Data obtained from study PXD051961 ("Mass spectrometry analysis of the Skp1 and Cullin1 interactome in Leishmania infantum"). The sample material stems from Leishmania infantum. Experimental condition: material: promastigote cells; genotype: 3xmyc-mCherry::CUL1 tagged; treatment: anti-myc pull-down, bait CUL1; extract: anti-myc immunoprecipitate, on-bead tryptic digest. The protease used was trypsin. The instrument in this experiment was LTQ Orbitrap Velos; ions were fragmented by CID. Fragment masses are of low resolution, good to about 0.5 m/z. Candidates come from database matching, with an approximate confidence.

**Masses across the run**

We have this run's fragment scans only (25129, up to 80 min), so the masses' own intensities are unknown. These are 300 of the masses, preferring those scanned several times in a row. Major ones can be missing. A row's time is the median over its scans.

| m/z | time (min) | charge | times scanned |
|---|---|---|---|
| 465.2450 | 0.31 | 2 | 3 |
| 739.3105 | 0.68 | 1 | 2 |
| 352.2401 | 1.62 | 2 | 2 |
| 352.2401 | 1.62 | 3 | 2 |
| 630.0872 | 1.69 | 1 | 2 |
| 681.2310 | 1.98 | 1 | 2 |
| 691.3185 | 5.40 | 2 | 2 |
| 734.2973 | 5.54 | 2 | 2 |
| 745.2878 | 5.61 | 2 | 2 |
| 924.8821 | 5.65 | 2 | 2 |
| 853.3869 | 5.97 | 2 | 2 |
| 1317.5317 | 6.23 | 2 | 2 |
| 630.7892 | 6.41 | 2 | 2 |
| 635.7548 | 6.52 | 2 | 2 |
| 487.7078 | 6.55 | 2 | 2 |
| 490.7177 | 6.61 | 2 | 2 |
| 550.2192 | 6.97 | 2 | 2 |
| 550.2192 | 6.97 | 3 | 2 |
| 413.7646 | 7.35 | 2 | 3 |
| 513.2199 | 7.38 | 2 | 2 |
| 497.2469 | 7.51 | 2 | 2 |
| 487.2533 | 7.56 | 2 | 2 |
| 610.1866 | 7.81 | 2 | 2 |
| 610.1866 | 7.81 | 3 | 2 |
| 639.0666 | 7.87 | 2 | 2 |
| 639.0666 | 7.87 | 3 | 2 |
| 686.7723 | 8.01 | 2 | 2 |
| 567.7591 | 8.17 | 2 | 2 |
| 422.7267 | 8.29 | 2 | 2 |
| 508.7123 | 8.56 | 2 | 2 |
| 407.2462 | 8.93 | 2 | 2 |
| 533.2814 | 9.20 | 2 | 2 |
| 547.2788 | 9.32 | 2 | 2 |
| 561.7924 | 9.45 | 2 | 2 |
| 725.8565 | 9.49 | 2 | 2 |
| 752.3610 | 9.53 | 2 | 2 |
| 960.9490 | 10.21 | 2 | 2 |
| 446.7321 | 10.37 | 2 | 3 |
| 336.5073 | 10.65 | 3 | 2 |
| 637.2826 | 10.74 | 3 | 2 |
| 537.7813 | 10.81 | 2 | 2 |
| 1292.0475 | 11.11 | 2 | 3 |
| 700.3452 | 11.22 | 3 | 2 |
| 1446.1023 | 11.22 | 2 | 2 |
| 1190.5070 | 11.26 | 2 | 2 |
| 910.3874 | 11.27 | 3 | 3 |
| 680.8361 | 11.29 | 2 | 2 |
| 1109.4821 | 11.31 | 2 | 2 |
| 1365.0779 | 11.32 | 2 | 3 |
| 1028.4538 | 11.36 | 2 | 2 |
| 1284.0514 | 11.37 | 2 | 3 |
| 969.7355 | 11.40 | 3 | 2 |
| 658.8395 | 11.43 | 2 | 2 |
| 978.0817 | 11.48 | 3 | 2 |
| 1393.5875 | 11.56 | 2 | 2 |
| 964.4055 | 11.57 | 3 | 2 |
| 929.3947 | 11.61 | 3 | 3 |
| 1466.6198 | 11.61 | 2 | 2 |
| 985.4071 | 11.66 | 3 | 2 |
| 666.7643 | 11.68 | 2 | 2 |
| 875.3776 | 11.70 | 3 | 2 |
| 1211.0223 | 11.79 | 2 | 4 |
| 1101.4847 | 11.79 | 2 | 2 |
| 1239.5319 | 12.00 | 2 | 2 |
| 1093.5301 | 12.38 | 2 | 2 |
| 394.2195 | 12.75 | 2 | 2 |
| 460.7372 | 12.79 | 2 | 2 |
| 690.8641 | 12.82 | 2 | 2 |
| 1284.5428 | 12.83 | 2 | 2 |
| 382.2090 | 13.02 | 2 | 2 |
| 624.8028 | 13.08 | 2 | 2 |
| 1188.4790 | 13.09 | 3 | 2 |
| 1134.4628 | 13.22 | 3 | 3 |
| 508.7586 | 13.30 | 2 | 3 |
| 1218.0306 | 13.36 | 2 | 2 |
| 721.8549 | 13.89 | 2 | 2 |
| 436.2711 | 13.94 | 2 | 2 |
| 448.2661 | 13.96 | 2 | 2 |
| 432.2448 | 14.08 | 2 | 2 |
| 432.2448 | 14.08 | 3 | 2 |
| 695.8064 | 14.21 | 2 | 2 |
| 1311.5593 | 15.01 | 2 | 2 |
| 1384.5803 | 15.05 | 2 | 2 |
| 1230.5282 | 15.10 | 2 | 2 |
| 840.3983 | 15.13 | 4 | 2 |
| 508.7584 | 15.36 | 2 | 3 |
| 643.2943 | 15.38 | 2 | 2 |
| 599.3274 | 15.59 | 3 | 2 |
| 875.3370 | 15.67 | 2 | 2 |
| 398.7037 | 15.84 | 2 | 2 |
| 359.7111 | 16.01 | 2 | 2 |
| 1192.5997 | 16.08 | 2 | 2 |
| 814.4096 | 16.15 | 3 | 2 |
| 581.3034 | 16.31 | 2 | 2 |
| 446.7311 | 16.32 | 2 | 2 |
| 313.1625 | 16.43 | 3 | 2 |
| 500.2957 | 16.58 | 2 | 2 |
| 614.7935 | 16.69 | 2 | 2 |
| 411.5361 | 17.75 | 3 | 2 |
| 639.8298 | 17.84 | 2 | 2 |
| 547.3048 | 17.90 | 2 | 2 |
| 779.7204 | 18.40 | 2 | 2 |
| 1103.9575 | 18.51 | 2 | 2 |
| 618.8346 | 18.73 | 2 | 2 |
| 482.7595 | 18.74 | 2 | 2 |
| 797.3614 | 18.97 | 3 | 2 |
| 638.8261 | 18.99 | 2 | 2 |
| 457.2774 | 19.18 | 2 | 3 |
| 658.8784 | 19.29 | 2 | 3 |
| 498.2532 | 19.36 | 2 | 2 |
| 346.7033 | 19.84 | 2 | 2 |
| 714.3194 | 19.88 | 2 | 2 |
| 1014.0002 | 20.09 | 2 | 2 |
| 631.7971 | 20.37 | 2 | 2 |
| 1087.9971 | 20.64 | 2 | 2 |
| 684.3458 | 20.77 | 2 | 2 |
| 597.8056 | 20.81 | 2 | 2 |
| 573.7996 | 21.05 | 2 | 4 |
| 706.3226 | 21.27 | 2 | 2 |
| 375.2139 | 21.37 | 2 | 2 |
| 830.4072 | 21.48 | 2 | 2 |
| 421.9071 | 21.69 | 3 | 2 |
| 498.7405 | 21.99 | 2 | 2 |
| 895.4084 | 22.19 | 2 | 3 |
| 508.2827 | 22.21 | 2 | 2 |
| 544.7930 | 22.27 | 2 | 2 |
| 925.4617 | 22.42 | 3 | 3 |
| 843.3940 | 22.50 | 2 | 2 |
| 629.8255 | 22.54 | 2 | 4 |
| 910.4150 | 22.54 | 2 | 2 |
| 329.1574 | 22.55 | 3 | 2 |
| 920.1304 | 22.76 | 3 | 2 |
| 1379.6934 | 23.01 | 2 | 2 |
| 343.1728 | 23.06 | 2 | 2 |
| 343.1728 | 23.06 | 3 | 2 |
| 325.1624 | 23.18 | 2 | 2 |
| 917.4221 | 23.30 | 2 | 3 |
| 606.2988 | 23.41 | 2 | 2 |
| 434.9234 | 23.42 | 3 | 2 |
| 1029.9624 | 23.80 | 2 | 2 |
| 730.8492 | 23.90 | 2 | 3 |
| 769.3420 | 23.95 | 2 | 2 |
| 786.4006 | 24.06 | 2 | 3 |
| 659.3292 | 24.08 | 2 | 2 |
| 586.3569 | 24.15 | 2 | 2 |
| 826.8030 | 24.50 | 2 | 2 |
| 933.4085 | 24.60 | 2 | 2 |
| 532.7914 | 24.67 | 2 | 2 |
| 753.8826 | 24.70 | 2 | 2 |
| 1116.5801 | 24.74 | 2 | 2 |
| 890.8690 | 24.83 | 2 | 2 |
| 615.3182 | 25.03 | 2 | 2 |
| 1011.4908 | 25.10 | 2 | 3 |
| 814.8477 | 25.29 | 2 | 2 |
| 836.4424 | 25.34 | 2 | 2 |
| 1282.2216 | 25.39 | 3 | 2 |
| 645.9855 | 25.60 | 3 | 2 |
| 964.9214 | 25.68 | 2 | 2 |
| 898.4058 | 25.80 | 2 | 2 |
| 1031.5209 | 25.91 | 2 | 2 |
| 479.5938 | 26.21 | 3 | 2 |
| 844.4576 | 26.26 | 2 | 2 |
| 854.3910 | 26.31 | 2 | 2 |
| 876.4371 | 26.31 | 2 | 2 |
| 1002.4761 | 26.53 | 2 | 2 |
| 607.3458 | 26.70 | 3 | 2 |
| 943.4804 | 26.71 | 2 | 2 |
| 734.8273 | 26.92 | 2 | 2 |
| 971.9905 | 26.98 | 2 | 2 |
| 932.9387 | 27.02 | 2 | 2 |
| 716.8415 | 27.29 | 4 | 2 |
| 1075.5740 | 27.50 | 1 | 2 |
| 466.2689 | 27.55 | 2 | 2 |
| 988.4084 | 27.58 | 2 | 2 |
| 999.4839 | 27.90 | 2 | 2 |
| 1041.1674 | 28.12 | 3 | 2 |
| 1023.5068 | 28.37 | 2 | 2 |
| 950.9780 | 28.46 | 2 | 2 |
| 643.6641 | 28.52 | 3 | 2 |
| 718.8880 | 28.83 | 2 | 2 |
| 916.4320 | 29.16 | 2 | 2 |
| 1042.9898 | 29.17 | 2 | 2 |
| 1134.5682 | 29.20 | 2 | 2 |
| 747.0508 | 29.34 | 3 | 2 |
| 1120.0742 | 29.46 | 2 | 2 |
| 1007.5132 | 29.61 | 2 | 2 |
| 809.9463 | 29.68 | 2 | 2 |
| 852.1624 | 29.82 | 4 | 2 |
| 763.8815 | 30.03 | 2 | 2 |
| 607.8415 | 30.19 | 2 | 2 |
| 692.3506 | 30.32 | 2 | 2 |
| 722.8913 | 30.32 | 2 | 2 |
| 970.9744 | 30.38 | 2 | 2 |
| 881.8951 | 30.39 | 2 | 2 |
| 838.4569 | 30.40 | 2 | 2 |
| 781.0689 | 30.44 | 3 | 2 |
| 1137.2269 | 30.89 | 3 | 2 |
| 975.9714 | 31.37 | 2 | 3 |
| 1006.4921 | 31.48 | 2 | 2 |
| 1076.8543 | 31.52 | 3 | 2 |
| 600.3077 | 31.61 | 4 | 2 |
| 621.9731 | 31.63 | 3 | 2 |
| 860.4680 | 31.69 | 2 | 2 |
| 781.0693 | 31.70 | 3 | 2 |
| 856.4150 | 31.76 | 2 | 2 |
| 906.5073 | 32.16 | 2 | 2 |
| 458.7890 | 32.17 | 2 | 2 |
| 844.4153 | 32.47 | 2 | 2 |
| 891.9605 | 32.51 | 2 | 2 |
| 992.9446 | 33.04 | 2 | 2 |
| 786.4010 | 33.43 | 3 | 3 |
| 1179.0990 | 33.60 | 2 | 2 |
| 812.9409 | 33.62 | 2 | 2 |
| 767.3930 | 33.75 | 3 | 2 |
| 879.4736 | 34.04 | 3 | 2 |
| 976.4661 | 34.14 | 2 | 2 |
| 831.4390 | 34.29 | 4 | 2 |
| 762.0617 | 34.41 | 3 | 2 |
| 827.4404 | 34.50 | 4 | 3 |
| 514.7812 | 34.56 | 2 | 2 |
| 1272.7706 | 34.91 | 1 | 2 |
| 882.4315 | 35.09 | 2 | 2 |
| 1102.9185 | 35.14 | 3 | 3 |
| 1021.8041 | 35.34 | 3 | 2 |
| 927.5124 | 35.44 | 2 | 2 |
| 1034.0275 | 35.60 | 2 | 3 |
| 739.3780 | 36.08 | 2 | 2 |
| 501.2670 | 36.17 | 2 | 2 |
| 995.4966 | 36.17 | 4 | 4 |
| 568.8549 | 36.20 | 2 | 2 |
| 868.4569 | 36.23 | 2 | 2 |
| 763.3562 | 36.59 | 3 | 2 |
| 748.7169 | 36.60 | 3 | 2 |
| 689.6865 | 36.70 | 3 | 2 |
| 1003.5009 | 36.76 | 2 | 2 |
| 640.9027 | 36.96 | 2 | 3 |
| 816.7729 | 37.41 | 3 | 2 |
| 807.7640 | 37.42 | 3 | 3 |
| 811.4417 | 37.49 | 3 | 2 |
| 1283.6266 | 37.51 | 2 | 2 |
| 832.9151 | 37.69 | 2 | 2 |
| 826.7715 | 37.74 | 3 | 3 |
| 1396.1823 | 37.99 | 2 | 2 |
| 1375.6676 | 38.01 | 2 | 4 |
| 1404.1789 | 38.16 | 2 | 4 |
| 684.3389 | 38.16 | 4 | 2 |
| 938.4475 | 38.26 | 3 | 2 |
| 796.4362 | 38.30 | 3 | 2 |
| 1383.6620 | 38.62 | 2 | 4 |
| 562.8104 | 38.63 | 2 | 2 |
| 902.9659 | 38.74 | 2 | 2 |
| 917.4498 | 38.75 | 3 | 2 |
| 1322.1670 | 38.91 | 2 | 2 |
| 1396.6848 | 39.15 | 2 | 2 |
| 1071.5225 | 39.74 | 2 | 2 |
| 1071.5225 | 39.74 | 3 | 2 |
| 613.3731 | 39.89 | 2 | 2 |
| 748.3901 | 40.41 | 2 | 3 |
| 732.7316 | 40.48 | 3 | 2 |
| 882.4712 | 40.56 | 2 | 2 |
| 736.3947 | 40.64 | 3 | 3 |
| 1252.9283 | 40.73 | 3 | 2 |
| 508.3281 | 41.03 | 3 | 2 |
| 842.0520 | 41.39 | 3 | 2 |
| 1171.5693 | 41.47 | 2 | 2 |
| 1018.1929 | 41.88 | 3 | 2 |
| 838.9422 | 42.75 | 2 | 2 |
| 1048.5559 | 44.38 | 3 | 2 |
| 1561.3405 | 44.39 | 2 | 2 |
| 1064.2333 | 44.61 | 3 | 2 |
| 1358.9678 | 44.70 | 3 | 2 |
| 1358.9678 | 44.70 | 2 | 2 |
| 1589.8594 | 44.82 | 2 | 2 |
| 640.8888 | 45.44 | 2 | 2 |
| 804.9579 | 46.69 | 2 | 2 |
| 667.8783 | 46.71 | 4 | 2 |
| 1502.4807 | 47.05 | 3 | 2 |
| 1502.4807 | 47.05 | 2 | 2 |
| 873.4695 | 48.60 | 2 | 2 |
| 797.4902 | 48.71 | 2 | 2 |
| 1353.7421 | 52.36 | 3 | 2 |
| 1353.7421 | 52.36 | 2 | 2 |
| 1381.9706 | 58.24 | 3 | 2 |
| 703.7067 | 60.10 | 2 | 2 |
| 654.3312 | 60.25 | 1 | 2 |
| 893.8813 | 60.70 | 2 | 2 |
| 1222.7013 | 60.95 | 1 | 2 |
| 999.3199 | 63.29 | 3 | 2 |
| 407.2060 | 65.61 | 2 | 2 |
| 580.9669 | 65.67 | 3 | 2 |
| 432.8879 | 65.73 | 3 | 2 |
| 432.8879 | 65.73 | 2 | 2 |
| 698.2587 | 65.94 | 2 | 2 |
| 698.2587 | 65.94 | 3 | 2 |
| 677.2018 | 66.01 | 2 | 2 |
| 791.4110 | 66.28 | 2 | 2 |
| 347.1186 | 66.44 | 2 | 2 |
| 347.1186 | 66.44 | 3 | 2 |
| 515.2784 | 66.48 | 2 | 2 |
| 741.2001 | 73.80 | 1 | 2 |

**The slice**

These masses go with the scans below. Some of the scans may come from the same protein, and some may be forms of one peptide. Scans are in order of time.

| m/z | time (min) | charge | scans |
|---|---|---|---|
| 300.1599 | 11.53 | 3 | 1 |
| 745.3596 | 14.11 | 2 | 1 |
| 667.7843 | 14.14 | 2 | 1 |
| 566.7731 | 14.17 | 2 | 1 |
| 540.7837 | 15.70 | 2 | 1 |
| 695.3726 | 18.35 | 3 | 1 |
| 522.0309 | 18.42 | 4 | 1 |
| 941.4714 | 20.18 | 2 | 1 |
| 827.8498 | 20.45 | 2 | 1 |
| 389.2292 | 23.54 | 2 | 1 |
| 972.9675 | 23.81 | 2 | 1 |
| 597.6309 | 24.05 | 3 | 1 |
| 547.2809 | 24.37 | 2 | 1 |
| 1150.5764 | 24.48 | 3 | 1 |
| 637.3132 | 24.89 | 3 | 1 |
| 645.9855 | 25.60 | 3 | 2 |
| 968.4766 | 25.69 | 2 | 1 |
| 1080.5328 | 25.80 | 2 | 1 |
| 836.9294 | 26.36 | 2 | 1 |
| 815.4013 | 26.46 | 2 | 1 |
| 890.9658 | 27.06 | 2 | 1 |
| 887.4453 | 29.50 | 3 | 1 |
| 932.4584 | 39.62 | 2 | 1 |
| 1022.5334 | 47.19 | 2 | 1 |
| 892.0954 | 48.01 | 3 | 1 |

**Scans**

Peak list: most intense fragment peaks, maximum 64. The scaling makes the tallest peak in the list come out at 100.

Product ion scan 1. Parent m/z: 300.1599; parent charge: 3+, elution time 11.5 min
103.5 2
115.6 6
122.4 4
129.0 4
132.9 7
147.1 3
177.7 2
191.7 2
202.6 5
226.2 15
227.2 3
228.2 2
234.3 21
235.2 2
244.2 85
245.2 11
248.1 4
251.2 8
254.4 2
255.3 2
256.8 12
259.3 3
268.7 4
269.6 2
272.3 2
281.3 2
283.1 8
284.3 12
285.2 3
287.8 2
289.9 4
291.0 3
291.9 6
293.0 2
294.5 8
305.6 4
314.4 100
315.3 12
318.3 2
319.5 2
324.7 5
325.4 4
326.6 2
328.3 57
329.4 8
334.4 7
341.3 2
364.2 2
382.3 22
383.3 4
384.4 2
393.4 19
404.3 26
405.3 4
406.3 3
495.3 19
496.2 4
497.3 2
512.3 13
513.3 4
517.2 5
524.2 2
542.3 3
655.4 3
Marked peaks: 147.1 is y1; 244.2 is y2; 404.3 is y3; 517.2 is y4; 259.3 is y4++; 324.7 is y5++; 393.4 is y6++; 251.2 is b2; 382.3 is b3; 495.3 is b4; 248.1 is b4++; 655.4 is b5; 328.3 is b5++; 226.2 is y2-H2O; 364.2 is b3-H2O; 294.5 is parent-H2O+++; 383.3 is b3 isotope; 405.3 is y3 isotope; 496.2 is b4 isotope
Possible sequences:
#1 LHMLC[+57.0215]PK (99%)
Protein: Oxidoreductase_-_putative (LINF_360050900, A0A6L0Y2L2)

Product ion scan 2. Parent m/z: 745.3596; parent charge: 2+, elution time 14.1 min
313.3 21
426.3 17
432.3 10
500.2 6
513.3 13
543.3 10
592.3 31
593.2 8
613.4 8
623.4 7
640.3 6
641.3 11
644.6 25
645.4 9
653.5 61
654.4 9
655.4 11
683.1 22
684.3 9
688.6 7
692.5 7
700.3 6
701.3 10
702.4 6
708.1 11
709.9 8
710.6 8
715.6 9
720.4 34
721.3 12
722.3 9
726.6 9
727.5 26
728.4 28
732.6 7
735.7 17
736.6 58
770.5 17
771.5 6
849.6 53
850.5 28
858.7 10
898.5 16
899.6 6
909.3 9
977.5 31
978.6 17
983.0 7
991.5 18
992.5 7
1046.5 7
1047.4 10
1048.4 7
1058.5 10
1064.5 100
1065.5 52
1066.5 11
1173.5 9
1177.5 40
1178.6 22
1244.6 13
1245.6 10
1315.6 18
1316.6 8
Marked peaks: 432.3 is y4; 592.3 is y5; 720.4 is y6; 849.6 is y7; 977.5 is y8; 1064.5 is y9; 1177.5 is y10; 653.5 is y11++; 709.9 is y12++; 313.3 is b3; 426.3 is b4; 513.3 is b5; 641.3 is b6; 770.5 is b7; 898.5 is b8; 1058.5 is b9; 1173.5 is b10; 1244.6 is b11; 1315.6 is b12; 1046.5 is y9-H2O; 1047.4 is y9-NH3; 623.4 is b6-H2O; 613.4 is a6; 736.6 is parent-H2O++; 593.2 is y5 isotope; 721.3 is y6 isotope; 771.5 is b7 isotope; 850.5 is y7 isotope; 899.6 is b8 isotope; 978.6 is y8 isotope; 1048.4 is y9-NH3 isotope; 1065.5 is y9 isotope; 1178.6 is y10 isotope; 1245.6 is b11 isotope; 1316.6 is b12 isotope
Possible sequences:
#1 ALQISQEQC[+57.0215]DAAR (99%)
Protein: Hypothetical_protein_-_conserved (LINF_310040100, A0A6L0XLC9)

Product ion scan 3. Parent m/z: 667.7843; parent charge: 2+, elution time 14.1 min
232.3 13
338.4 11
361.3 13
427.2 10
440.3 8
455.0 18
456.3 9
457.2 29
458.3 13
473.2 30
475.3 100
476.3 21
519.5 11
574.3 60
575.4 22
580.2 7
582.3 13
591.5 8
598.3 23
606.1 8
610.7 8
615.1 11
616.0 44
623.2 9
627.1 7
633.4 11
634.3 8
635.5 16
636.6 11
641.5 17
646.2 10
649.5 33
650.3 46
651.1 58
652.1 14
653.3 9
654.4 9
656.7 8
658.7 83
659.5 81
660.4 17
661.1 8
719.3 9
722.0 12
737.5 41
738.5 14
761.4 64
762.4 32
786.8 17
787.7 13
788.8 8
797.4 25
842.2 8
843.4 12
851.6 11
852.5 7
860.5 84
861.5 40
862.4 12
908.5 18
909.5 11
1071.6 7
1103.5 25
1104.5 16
Marked peaks: 232.3 is y2; 361.3 is y3; 475.3 is y4; 574.3 is y5; 737.5 is y6; 851.6 is y7; 908.5 is y8; 455.0 is y8++; 519.5 is y9++; 427.2 is b4; 598.3 is b6; 761.4 is b7; 860.5 is b8; 1103.5 is b10; 580.2 is b6-H2O; 843.4 is b8-NH3; 658.7 is parent-H2O++; 476.3 is y4 isotope; 575.4 is y5 isotope; 738.5 is y6 isotope; 762.4 is b7 isotope; 852.5 is y7 isotope; 861.5 is b8 isotope; 909.5 is y8 isotope; 1104.5 is b10 isotope
Possible sequences:
#1 [-17.0265]-QGEEGNYVNEGR (99%)
Protein: Splicing_factor_ptsr1-like_protein (LINF_070014900, A0A6L0WKV8)

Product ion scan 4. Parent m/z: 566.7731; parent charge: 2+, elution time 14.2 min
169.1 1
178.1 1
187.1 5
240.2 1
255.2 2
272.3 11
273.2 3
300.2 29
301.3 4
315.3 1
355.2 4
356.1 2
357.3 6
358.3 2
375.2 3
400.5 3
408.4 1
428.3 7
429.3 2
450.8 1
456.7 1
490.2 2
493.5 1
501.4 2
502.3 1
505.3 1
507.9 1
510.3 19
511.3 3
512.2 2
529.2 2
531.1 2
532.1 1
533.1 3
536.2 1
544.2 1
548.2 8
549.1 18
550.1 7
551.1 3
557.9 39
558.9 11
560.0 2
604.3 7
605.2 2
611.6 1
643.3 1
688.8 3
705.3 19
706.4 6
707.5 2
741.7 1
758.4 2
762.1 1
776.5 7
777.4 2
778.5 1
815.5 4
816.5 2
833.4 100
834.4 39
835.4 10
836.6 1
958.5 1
Marked peaks: 375.2 is y3; 490.2 is y4; 604.3 is y5; 705.3 is y6; 776.5 is y7; 833.4 is y8; 510.3 is y9++; 300.2 is b2; 428.3 is b4; 529.2 is b5; 815.5 is y8-H2O; 272.3 is a2; 557.9 is parent-H2O++; 429.3 is b4 isotope; 605.2 is y5 isotope; 706.4 is y6 isotope; 777.4 is y7 isotope; 834.4 is y8 isotope
Possible sequences:
#1 LWGATNDAER (99%)
Protein: Hypothetical_protein_-_conserved (LINF_150014400, A0A6L0WUC5)

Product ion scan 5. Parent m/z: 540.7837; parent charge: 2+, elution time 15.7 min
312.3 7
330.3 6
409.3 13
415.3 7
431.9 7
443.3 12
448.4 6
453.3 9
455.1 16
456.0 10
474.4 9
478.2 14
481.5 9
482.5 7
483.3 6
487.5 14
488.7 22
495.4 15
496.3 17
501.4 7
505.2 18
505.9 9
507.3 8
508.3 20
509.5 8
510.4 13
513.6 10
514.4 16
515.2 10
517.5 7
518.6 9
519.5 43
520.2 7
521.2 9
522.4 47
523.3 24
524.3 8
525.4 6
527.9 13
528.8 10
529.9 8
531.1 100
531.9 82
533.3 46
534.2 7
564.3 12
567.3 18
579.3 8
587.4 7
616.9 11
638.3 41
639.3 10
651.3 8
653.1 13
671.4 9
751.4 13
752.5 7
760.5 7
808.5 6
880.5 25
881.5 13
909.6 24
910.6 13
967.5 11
Marked peaks: 496.3 is y4; 567.3 is y5; 638.3 is y6; 751.4 is y7; 880.5 is y8; 967.5 is y9; 330.3 is b3; 443.3 is b4; 514.4 is b5; 312.3 is b3-H2O; 415.3 is a4; 639.3 is y6 isotope; 752.5 is y7 isotope; 881.5 is y8 isotope
Possible sequences:
#1 ISEIAADYAK (99%)
Protein: Uncharacterized protein (LINJ_16_1280, A4HX20)

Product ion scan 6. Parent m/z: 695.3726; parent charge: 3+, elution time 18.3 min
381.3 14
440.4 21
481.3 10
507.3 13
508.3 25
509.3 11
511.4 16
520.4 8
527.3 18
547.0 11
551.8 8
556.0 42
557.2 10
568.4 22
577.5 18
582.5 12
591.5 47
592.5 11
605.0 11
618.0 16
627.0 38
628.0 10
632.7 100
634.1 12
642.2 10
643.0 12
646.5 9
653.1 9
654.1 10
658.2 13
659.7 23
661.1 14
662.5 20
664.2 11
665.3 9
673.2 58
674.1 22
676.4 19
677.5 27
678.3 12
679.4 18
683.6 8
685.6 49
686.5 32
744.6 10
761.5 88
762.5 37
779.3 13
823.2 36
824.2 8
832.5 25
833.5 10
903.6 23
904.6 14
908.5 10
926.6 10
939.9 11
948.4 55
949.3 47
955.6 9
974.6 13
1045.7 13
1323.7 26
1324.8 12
Marked peaks: 440.4 is y4; 527.3 is y5; 761.5 is y7; 832.5 is y8; 903.6 is y9; 974.6 is y10; 1045.7 is y11; 481.3 is b4; 568.4 is b5; 926.6 is b9; 520.4 is b10++; 556.0 is b11++; 591.5 is b12++; 627.0 is b13++; 1323.7 is b14; 662.5 is b14++; 823.2 is b17++; 908.5 is b9-H2O; 511.4 is b10-H2O++; 547.0 is b11-H2O++; 582.5 is b12-H2O++; 618.0 is b13-H2O++; 955.6 is b20++ or y20-H2O++; 762.5 is y7 isotope; 833.5 is y8 isotope; 904.6 is y9 isotope; 1324.8 is b14 isotope
Possible sequences:
#1 RNPLSPSSSLAAAAPHSPPAR (99%)
Protein: Hypothetical_protein_-_conserved (LINF_150014400, A0A6L0WUC5)

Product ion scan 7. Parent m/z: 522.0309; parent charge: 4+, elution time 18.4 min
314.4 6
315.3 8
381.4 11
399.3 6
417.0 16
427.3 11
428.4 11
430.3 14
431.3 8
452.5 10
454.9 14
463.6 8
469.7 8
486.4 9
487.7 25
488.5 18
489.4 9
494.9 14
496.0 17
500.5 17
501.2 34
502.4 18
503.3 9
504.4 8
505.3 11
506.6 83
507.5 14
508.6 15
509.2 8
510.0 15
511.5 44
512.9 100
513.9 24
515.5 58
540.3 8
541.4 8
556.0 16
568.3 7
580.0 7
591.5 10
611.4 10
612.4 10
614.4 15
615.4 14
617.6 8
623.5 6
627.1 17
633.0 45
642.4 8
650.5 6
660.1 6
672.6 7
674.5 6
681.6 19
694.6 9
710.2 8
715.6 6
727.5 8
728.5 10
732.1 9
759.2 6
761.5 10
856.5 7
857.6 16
Marked peaks: nothing assigned
Possible sequences: none found

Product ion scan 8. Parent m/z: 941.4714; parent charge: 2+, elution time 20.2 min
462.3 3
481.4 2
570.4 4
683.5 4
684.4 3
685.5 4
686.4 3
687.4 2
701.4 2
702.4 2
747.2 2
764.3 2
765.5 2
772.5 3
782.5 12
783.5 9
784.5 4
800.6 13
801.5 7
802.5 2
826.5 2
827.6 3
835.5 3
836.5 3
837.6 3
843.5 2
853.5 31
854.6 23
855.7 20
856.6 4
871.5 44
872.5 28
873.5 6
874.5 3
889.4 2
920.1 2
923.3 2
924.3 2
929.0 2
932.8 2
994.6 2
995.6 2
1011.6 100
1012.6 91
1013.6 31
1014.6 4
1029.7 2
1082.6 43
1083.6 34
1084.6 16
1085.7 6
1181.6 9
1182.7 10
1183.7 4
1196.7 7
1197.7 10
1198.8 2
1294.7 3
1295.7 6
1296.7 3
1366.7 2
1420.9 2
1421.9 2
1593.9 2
Marked peaks: 462.3 is y4; 1011.6 is y10; 1082.6 is y11; 1181.6 is y12; 1294.7 is y13; 826.5 is y17++; 701.4 is b7; 800.6 is b8; 871.5 is b9; 1420.9 is b15; 994.6 is y10-NH3; 570.4 is b6-H2O; 782.5 is b8-H2O; 853.5 is b9-H2O; 772.5 is a8; 843.5 is a9; 801.5 is b8 isotope; 872.5 is b9 isotope; 1083.6 is y11 isotope; 1421.9 is b15 isotope
Possible sequences:
#1 TEASQALVAPPANAVGDDR (90%)
Protein: Hypothetical_protein_-_conserved (LINF_150014400, A0A6L0WUC5)

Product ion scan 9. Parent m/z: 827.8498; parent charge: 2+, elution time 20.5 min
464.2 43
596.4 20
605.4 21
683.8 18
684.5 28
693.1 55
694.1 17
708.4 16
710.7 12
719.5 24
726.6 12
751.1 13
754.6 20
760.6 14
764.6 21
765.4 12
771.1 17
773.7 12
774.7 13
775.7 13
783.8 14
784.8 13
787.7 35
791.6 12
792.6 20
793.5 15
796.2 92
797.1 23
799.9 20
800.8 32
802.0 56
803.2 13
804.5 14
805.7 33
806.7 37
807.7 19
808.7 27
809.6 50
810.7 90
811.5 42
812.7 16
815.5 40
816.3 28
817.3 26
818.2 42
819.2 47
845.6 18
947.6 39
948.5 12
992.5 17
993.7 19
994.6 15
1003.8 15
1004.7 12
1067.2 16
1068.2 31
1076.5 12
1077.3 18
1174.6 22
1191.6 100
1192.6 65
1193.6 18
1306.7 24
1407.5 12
Marked peaks: 605.4 is y5; 719.5 is y6; 947.6 is y8; 1191.6 is y10; 596.4 is y10++; 1306.7 is y11; 754.6 is y13++; 464.2 is b4; 708.4 is b6; 1407.5 is b12; 819.2 is parent-H2O++; 948.5 is y8 isotope; 1192.6 is y10 isotope
Possible sequences:
#1 M[+15.9949]SNDPFNNNGNWTK (99%)
Protein: 60S_ribosomal_protein_L28_-_putative (LINF_110017300, A0A6L0WUE6)

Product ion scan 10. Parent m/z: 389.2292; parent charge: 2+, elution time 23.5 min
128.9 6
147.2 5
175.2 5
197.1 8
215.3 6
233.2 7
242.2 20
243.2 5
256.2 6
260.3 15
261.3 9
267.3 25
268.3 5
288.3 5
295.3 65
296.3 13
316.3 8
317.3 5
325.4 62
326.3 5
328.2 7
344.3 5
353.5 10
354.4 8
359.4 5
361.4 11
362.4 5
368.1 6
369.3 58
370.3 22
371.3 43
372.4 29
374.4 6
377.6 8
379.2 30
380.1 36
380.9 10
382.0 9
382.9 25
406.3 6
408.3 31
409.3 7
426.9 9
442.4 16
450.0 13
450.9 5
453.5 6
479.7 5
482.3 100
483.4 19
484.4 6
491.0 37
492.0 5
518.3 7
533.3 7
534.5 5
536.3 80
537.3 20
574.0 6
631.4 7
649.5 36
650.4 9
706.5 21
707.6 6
Marked peaks: 147.2 is y1; 260.3 is y2; 536.3 is y4; 649.5 is y5; 325.4 is y5++; 706.5 is y6; 242.2 is b3; 518.3 is b5; 631.4 is b6; 371.3 is y3-H2O or b4-H2O; 380.1 is parent-H2O++; 537.3 is y4 isotope; 650.4 is y5 isotope; 707.6 is y6 isotope
Possible sequences:
#1 AGLFEIK (60%)
Protein: T-complex protein 1 subunit gamma (LINJ_23_1460, A4I0H8), if the peptide is right

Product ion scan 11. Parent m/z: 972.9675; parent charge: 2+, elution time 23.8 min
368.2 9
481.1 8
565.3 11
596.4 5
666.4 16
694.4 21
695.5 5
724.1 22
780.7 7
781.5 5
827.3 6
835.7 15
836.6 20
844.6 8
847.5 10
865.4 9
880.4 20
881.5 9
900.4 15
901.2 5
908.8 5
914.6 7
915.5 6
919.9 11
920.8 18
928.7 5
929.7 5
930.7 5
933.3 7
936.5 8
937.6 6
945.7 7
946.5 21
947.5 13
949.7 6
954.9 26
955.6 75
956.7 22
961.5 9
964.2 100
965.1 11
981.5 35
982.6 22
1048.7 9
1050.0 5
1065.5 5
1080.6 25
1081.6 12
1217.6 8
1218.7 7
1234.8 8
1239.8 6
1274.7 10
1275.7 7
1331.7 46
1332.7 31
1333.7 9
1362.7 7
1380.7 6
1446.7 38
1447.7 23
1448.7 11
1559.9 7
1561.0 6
Marked peaks: 565.3 is y4; 694.4 is y5; 880.4 is y6; 981.5 is y7; 1080.6 is y8; 1217.6 is y9; 1274.7 is y10; 1331.7 is y11; 666.4 is y11++; 1446.7 is y12; 724.1 is y12++; 1559.9 is y13; 844.6 is y14++; 865.4 is b8; 1065.5 is b10; 1380.7 is b12; 368.2 is b3-H2O; 596.4 is b5-H2O; 847.5 is b8-H2O; 946.5 is b9-H2O; 1362.7 is b12-H2O; 936.5 is a9; 964.2 is parent-H2O++; 695.5 is y5 isotope; 881.5 is y6 isotope; 982.6 is y7 isotope; 1081.6 is y8 isotope; 1218.7 is y9 isotope; 1275.7 is y10 isotope; 1332.7 is y11 isotope; 1447.7 is y12 isotope; 1561.0 is y13 isotope
Possible sequences:
#1 EQQLN[+0.9840]GGHVTWEQVYR (98%)
Protein: Hypothetical_protein_-_conserved (LINF_150014400, A0A6L0WUC5)

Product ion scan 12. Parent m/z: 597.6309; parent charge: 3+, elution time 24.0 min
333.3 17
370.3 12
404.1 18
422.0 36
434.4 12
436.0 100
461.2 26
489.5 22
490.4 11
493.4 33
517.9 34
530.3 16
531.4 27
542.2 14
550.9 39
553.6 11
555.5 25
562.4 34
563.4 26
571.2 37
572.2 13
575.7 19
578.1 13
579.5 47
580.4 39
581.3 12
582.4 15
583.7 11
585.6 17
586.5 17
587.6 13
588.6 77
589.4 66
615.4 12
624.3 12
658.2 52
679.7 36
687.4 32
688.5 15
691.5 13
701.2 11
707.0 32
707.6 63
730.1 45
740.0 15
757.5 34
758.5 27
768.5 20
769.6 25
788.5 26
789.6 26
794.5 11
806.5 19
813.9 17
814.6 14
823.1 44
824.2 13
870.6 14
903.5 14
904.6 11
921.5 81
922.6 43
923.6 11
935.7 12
Marked peaks: 333.3 is y3; 434.4 is y4; 691.5 is y6; 806.5 is y7; 404.1 is y7++; 921.5 is y8; 461.2 is y8++; 517.9 is y9++; 768.5 is y13++; 571.2 is b5; 757.5 is b6; 870.6 is b7; 436.0 is b7++; 493.4 is b8++; 550.9 is b9++; 679.7 is b11++; 730.1 is b12++; 823.1 is b14++; 572.2 is b5 isotope; 922.6 is y8 isotope
Possible sequences:
#1 VRPMSWIDDQETSVK (99%)
Protein: Hypothetical_protein_-_conserved (LINF_150014400, A0A6L0WUC5)

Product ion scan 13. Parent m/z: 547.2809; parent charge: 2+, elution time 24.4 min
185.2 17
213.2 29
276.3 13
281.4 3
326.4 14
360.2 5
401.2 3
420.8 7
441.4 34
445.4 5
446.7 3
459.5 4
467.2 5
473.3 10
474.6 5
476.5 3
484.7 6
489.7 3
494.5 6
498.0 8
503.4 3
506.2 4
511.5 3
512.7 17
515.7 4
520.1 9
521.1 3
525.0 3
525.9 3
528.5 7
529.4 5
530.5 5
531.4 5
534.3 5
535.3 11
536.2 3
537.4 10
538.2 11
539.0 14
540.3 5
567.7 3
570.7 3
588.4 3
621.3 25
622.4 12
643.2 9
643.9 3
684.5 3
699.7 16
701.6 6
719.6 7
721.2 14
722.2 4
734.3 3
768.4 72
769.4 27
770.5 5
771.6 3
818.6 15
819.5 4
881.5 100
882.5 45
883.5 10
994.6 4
Marked peaks: 276.3 is y2; 621.3 is y5; 768.4 is y6; 881.5 is y7; 441.4 is y7++; 994.6 is y8; 213.2 is b2; 326.4 is b3; 473.3 is b4; 588.4 is b5; 818.6 is b7; 185.2 is a2; 445.4 is a4; 538.2 is parent-H2O++; 622.4 is y5 isotope; 769.4 is y6 isotope; 819.5 is b7 isotope; 882.5 is y7 isotope
Possible sequences:
#1 VLLFDDDTR (99%)
Protein: Hypothetical_protein_-_conserved (LINF_150014400, A0A6L0WUC5)

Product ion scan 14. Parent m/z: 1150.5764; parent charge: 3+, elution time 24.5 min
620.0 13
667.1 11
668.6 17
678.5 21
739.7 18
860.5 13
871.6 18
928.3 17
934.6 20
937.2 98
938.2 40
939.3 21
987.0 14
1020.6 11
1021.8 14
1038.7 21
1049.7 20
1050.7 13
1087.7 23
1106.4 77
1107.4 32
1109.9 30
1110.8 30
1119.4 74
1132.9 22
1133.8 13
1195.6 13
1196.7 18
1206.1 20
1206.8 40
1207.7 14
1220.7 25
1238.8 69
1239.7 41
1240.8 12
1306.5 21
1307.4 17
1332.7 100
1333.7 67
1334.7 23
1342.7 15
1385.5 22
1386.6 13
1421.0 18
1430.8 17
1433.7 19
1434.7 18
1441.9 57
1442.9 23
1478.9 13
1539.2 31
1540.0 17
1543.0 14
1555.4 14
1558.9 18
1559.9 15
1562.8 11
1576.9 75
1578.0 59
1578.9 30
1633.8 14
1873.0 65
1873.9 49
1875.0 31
Marked peaks: 678.5 is y6; 934.6 is y9; 1049.7 is y10; 1332.7 is y13; 667.1 is y13++; 1433.7 is y14; 1562.8 is y15; 1633.8 is y16; 1873.0 is y19; 937.2 is y19++; 987.0 is y20++; 1106.4 is y23++; 1206.1 is y25++; 1306.5 is y27++; 1385.5 is y29++; 1421.0 is y30++; 1555.4 is y33++; 1038.7 is b11; 1238.8 is b13; 1576.9 is b17; 1539.2 is b33++; 1020.6 is b11-H2O; 1220.7 is b13-H2O; 1558.9 is b17-H2O; 1050.7 is y10 isotope; 1239.7 is b13 isotope; 1333.7 is y13 isotope; 1434.7 is y14 isotope; 1559.9 is b17-H2O isotope; 1578.0 is b17 isotope; 1873.9 is y19 isotope
Possible sequences:
#1 LPEPTAASATVAEPAAVPAAAETPADDAGQPHAPEK as its M+1 isotope (98%)
Protein: Splicing_factor_ptsr1-like_protein (LINF_070014900, A0A6L0WKV8)

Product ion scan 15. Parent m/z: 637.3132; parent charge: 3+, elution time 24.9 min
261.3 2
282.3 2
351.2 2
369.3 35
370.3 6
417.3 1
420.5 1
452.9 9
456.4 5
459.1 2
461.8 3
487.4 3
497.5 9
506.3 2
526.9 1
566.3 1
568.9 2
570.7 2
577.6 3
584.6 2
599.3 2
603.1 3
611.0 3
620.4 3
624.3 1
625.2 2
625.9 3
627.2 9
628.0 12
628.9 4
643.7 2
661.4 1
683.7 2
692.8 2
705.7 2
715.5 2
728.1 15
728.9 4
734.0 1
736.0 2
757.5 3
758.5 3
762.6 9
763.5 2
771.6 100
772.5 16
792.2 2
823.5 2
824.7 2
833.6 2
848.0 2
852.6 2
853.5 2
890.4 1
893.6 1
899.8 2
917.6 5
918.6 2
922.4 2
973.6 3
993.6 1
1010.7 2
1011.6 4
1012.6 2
Marked peaks: 369.3 is y3; 456.4 is y4; 757.5 is y7; 917.6 is y8; 506.3 is b5; 461.8 is b9++; 497.5 is b10++; 577.6 is b11++; 728.1 is b14++; 771.6 is b15++; 452.9 is b9-H2O++; 762.6 is b15-H2O++; 370.3 is y3 isotope; 918.6 is y8 isotope
Possible sequences:
#1 HIALAPFTAAC[+57.0215]DDASPPR (90%)
Protein: Hypothetical_protein_-_conserved (LINF_150014400, A0A6L0WUC5)

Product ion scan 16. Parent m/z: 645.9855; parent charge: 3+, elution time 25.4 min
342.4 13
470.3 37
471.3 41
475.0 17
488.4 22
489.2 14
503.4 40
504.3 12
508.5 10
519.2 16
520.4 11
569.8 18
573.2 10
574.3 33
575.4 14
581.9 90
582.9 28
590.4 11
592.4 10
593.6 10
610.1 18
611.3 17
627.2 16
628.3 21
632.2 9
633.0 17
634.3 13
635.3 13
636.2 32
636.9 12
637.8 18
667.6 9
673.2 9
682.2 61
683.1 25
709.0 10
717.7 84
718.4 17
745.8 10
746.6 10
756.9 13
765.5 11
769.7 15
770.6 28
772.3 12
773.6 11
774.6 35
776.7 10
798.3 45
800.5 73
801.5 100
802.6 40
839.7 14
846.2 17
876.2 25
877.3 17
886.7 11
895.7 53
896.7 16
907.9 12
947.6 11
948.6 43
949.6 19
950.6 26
Marked peaks: 503.4 is y5; 574.3 is y6; 774.6 is y8; 569.8 is y11++; 876.2 is y16++; 508.5 is b9++; 581.9 is b10++; 682.2 is b12++; 717.7 is b13++; 745.8 is b14++; 846.2 is b16++; 895.7 is b17++; 519.2 is b5-NH3; 342.4 is b6++ or b3; 798.3 is b7 or y15++; 504.3 is y5 isotope; 575.4 is y6 isotope
Possible sequences:
#1 NARPPFDC[+57.0215]GFEAAGTVVK (99%)
Protein: Oxidoreductase_-_putative (LINF_360050900, A0A6L0Y2L2)

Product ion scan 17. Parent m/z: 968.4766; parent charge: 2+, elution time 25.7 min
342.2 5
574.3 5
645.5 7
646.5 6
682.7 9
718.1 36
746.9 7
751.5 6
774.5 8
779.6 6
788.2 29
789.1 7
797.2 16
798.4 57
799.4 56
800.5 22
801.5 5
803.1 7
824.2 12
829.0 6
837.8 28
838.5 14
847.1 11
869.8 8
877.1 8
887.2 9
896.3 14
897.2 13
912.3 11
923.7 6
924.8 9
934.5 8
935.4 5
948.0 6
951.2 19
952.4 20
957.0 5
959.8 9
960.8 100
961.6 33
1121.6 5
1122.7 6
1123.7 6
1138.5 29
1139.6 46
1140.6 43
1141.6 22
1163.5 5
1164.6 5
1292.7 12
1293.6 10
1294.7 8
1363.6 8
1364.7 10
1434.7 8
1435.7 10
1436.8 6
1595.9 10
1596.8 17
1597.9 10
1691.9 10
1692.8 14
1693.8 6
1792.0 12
Marked peaks: 574.3 is y6; 645.5 is y7; 774.5 is y8; 1138.5 is y11; 342.2 is b3; 798.4 is b7; 1121.6 is y11-NH3
Possible sequences:
#1 NARPPFDC[+57.0215]GFEAAGTVVK (90%)
Protein: Oxidoreductase_-_putative (LINF_360050900, A0A6L0Y2L2)

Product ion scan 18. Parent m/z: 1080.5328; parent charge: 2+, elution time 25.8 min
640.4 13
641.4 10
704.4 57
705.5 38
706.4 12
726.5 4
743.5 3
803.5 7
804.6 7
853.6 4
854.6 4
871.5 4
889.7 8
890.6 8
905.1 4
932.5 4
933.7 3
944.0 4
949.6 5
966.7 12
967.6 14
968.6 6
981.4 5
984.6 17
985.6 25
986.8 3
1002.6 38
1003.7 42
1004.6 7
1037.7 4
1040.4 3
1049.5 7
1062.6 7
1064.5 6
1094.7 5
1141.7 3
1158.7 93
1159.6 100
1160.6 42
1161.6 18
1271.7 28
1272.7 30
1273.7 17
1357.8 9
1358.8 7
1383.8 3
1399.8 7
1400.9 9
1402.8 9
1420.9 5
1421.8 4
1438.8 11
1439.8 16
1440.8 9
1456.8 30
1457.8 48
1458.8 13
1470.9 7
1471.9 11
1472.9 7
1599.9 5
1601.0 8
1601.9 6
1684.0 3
Marked peaks: 704.4 is y6; 803.5 is y7; 932.5 is y8; 1158.7 is y10; 1271.7 is y11; 1399.8 is y12; 1470.9 is y13; 1599.9 is y14; 889.7 is b9; 1002.6 is b10; 1357.8 is b13; 1456.8 is b14; 1141.7 is y10-NH3; 743.5 is b8-H2O; 871.5 is b9-H2O; 984.6 is b10-H2O; 985.6 is b10-NH3; 1438.8 is b14-H2O; 1439.8 is b14-NH3; 986.8 is b10-NH3 isotope; 1358.8 is b13 isotope; 1440.8 is b14-NH3 isotope
Possible sequences:
#1 SSTSVVEAQLPEEVPEGM[+15.9949]VR (90%)
Protein: Oxidoreductase_-_putative (LINF_360050900, A0A6L0Y2L2)

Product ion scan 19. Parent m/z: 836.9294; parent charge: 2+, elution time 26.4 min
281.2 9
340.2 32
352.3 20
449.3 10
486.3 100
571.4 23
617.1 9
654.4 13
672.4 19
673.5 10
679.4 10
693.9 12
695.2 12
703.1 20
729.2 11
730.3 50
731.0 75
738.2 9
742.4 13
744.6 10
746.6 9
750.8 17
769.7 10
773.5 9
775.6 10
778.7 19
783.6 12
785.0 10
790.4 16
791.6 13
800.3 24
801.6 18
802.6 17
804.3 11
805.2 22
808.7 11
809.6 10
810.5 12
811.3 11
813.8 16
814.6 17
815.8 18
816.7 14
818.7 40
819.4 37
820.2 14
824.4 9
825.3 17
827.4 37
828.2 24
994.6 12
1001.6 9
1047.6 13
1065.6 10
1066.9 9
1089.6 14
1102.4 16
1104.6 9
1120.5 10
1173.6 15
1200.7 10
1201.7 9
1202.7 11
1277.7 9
Marked peaks: nothing assigned
Possible sequences: none found

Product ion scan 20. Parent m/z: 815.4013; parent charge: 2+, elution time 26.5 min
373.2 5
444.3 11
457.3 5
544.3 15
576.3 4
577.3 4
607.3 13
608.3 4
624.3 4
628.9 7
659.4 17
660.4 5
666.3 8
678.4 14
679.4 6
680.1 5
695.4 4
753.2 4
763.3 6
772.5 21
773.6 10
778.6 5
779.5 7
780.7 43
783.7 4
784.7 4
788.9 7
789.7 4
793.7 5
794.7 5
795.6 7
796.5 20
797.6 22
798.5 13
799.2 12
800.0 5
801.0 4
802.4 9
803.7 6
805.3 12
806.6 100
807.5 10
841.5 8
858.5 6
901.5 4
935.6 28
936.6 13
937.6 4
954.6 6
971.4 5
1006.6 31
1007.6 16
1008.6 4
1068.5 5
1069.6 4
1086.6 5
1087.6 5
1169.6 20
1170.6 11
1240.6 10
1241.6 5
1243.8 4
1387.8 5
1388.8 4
Marked peaks: 457.3 is y5; 544.3 is y6; 659.4 is y7; 772.5 is y8; 935.6 is y9; 1006.6 is y10; 1169.6 is y11; 1240.6 is y12; 1387.8 is y13; 624.3 is b5; 695.4 is b6; 858.5 is b7; 971.4 is b8; 1086.6 is b9; 373.2 is b3-NH3; 444.3 is b4-NH3; 607.3 is b5-NH3; 678.4 is b6-NH3; 954.6 is b8-NH3; 1068.5 is b9-H2O; 806.6 is parent-H2O++; 608.3 is b5-NH3 isotope; 660.4 is y7 isotope; 679.4 is b6-NH3 isotope; 773.6 is y8 isotope; 936.6 is y9 isotope; 1007.6 is y10 isotope; 1170.6 is y11 isotope; 1241.6 is y12 isotope; 1388.8 is y13 isotope
Possible sequences:
#1 QNFAYAYLDSPAAAK (99%)
Protein: RNA_binding_protein_-_putative (LINF_320013000, A0A6L0XRM4)

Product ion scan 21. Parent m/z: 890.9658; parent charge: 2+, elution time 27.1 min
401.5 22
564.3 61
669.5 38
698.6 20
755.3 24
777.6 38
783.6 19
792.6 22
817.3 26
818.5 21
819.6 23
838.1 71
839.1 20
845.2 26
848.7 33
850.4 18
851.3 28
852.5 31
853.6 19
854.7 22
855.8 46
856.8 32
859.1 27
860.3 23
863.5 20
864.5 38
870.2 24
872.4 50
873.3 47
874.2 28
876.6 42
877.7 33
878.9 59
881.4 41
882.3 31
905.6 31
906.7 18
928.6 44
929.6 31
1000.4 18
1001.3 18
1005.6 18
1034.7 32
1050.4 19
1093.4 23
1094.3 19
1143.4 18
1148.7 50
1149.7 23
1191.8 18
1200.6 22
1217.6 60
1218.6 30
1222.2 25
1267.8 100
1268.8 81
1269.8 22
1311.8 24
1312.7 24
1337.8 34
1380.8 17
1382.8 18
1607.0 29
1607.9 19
Marked peaks: 401.5 is y3; 564.3 is y4; 777.6 is y6; 905.6 is y7; 1034.7 is y8; 1148.7 is y9; 1311.8 is y10; 1382.8 is y11; 876.6 is b8; 1217.6 is b11; 1380.8 is b12; 1607.0 is b14; 1200.6 is b11-NH3; 906.7 is y7 isotope; 1149.7 is y9 isotope; 1218.6 is b11 isotope; 1312.7 is y10 isotope; 1607.9 is b14 isotope
Possible sequences:
#1 VVAEAYNEQNVYLLR (99%)
Protein: Hypothetical_protein_-_conserved (LINF_330019800, A0A6L0XXY7)

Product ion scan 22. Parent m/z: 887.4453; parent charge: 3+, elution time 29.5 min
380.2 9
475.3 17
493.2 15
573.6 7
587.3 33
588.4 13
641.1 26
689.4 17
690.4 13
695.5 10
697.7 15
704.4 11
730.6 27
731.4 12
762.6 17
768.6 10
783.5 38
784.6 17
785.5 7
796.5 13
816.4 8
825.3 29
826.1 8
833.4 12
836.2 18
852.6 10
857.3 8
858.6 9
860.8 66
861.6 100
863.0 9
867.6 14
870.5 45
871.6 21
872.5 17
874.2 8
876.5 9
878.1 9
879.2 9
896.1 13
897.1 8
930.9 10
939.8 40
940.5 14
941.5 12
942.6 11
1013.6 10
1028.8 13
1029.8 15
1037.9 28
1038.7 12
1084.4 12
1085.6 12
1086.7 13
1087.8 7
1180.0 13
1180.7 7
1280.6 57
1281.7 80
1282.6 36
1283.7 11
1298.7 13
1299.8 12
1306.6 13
Marked peaks: 587.3 is y5; 783.5 is y7; 870.5 is y8; 833.4 is b8; 796.5 is b18++; 825.3 is b19++; 860.8 is b20++; 896.1 is b21++; 939.8 is b22++; 1037.9 is b24++; 730.6 is b16-H2O++; 588.4 is y5 isotope; 784.6 is y7 isotope; 871.6 is y8 isotope
Possible sequences:
#1 FPASSFPVSATAAATAGGGAASPVPDAER (90%)
Protein: Hypothetical_protein_-_conserved (LINF_150014400, A0A6L0WUC5)

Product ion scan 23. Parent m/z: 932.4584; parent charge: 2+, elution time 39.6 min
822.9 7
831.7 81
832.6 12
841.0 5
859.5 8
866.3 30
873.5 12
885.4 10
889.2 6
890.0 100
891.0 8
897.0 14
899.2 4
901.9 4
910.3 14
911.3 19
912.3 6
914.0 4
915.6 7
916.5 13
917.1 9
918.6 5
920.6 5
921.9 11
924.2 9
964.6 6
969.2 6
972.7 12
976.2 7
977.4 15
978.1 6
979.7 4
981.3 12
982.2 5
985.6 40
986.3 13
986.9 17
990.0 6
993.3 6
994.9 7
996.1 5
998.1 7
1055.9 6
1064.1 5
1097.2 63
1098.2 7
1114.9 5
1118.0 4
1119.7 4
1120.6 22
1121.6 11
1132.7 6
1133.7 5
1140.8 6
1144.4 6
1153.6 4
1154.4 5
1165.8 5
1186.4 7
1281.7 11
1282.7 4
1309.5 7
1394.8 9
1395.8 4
Marked peaks: nothing assigned
Possible sequences: none found

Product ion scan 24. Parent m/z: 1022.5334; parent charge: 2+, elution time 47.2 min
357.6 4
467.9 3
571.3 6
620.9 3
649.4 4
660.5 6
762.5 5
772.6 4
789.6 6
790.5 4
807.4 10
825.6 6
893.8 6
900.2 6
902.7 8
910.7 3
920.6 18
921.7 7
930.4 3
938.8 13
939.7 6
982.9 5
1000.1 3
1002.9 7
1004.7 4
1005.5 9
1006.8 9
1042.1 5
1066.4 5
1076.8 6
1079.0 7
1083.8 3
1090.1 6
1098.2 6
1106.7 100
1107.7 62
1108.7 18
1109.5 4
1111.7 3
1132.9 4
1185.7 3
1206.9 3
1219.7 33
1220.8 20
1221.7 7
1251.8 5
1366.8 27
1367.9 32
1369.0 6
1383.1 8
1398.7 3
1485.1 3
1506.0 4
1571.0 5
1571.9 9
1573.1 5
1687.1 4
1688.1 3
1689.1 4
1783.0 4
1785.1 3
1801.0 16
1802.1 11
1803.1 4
Marked peaks: 571.3 is y5; 1106.7 is y9; 1219.7 is y10; 1366.8 is y11; 1571.0 is y13; 900.2 is y15++; 825.6 is b8; 1801.0 is b16; 660.5 is b7-H2O; 807.4 is b8-H2O; 920.6 is b9-H2O; 1571.9 is b14-NH3; 1783.0 is b16-H2O; 921.7 is b9-H2O isotope; 1107.7 is y9 isotope; 1220.8 is y10 isotope; 1573.1 is b14-NH3 isotope; 1802.1 is b16 isotope
Possible sequences:
#1 SASLN[+0.9840]GFFLPQFYDVIPK (80%)
Protein: Oxidoreductase_-_putative (LINF_360050900, A0A6L0Y2L2), if the peptide is right

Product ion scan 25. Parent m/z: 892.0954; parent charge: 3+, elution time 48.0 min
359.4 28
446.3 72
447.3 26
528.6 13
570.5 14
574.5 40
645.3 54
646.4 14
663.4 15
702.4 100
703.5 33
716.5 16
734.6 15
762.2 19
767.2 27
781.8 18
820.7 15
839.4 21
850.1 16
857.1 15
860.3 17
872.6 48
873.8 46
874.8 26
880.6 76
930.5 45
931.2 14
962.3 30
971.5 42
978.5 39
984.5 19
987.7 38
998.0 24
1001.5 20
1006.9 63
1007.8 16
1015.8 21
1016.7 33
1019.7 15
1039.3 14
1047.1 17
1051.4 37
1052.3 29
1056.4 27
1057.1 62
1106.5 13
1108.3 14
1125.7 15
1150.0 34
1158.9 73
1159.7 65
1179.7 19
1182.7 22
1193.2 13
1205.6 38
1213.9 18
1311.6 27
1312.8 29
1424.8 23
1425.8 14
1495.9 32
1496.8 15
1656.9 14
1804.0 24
Marked peaks: 359.4 is y3; 446.3 is y4; 574.5 is y5; 645.3 is y6; 702.4 is y7; 872.6 is y9; 1019.7 is y10; 1179.7 is y11; 1006.9 is y19++; 1056.4 is y20++; 1213.9 is y23++; 663.4 is b6; 734.6 is b7; 978.5 is b9; 1125.7 is b10; 1182.7 is b11; 1311.6 is b12; 1424.8 is b13; 1495.9 is b14; 930.5 is b17++; 1015.8 is b19++; 1051.4 is b20++; 1158.9 is b22++; 1047.1 is y20-H2O++; 716.5 is b7-H2O; 447.3 is y4 isotope; 646.4 is y6 isotope; 703.5 is y7 isotope; 1425.8 is b13 isotope; 1496.8 is b14 isotope
Possible sequences:
#1 TFTDVVADEFGELAC[+57.0215]FGLGAQSPSR (90%)
Protein: Hypothetical_protein_-_conserved (LINF_150014400, A0A6L0WUC5)

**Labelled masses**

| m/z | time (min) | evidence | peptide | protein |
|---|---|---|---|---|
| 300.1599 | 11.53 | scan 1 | LHMLC[+57.0215]PK | Oxidoreductase_-_putative (A0A6L0Y2L2) |
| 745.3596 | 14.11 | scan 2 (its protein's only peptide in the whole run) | ALQISQEQC[+57.0215]DAAR | Hypothetical_protein_-_conserved (A0A6L0XLC9) (rests on one peptide) |
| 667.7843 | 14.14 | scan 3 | [-17.0265]-QGEEGNYVNEGR | Splicing_factor_ptsr1-like_protein (A0A6L0WKV8) |
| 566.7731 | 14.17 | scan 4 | LWGATNDAER | Hypothetical_protein_-_conserved (A0A6L0WUC5) |
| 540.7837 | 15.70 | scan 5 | ISEIAADYAK | Uncharacterized protein (A4HX20) |
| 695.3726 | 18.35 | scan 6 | RNPLSPSSSLAAAAPHSPPAR | Hypothetical_protein_-_conserved (A0A6L0WUC5) |
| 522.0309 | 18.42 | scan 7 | unknown | - |
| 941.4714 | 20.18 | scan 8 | TEASQALVAPPANAVGDDR | Hypothetical_protein_-_conserved (A0A6L0WUC5) |
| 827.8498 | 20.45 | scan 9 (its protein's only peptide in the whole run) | M[+15.9949]SNDPFNNNGNWTK | 60S_ribosomal_protein_L28_-_putative (A0A6L0WUE6) (rests on one peptide) |
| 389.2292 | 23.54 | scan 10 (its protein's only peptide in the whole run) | AGLFEIK (uncertain) | T-complex protein 1 subunit gamma (A4I0H8), if the peptide is right (rests on one peptide) |
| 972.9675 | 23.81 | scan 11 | EQQLN[+0.9840]GGHVTWEQVYR | Hypothetical_protein_-_conserved (A0A6L0WUC5) |
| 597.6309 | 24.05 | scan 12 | VRPMSWIDDQETSVK | Hypothetical_protein_-_conserved (A0A6L0WUC5) |
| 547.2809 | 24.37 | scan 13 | VLLFDDDTR | Hypothetical_protein_-_conserved (A0A6L0WUC5) |
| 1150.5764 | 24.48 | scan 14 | LPEPTAASATVAEPAAVPAAAETPADDAGQPHAPEK as its M+1 isotope | Splicing_factor_ptsr1-like_protein (A0A6L0WKV8) |
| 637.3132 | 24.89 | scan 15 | HIALAPFTAAC[+57.0215]DDASPPR | Hypothetical_protein_-_conserved (A0A6L0WUC5) |
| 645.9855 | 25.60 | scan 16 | NARPPFDC[+57.0215]GFEAAGTVVK | Oxidoreductase_-_putative (A0A6L0Y2L2) |
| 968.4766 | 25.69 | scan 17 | NARPPFDC[+57.0215]GFEAAGTVVK | Oxidoreductase_-_putative (A0A6L0Y2L2) |
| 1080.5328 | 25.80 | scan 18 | SSTSVVEAQLPEEVPEGM[+15.9949]VR | Oxidoreductase_-_putative (A0A6L0Y2L2) |
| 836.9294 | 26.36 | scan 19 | unknown | - |
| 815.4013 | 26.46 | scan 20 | QNFAYAYLDSPAAAK | RNA_binding_protein_-_putative (A0A6L0XRM4) |
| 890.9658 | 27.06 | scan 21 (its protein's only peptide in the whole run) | VVAEAYNEQNVYLLR | Hypothetical_protein_-_conserved (A0A6L0XXY7) (rests on one peptide) |
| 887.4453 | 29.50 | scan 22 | FPASSFPVSATAAATAGGGAASPVPDAER | Hypothetical_protein_-_conserved (A0A6L0WUC5) |
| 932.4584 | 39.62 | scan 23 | unknown | - |
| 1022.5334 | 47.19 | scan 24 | SASLN[+0.9840]GFFLPQFYDVIPK (uncertain) | Oxidoreductase_-_putative (A0A6L0Y2L2), if the peptide is right |
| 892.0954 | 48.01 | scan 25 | TFTDVVADEFGELAC[+57.0215]FGLGAQSPSR | Hypothetical_protein_-_conserved (A0A6L0WUC5) |

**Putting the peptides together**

- Scans 1, 16, 17 and 18: 3 peptides of Oxidoreductase_-_putative (LINF_360050900, A0A6L0Y2L2). These scans cover residues 21-40, 63-80 and 207-213 of its 340 residues. Scan 24 may belong here too.
- Scans 3 and 14: 2 peptides of Splicing_factor_ptsr1-like_protein (LINF_070014900, A0A6L0WKV8). These scans cover residues 39-74 and 174-185 of its 375 residues.
- Scans 4, 6, 8, 11, 12, 13, 15, 22 and 25: 9 peptides of Hypothetical_protein_-_conserved (LINF_150014400, A0A6L0WUC5). These scans cover residues 289-298, 319-363, 411-439, 443-458, 554-572, 580-597 and 913-937 of its 1040 residues.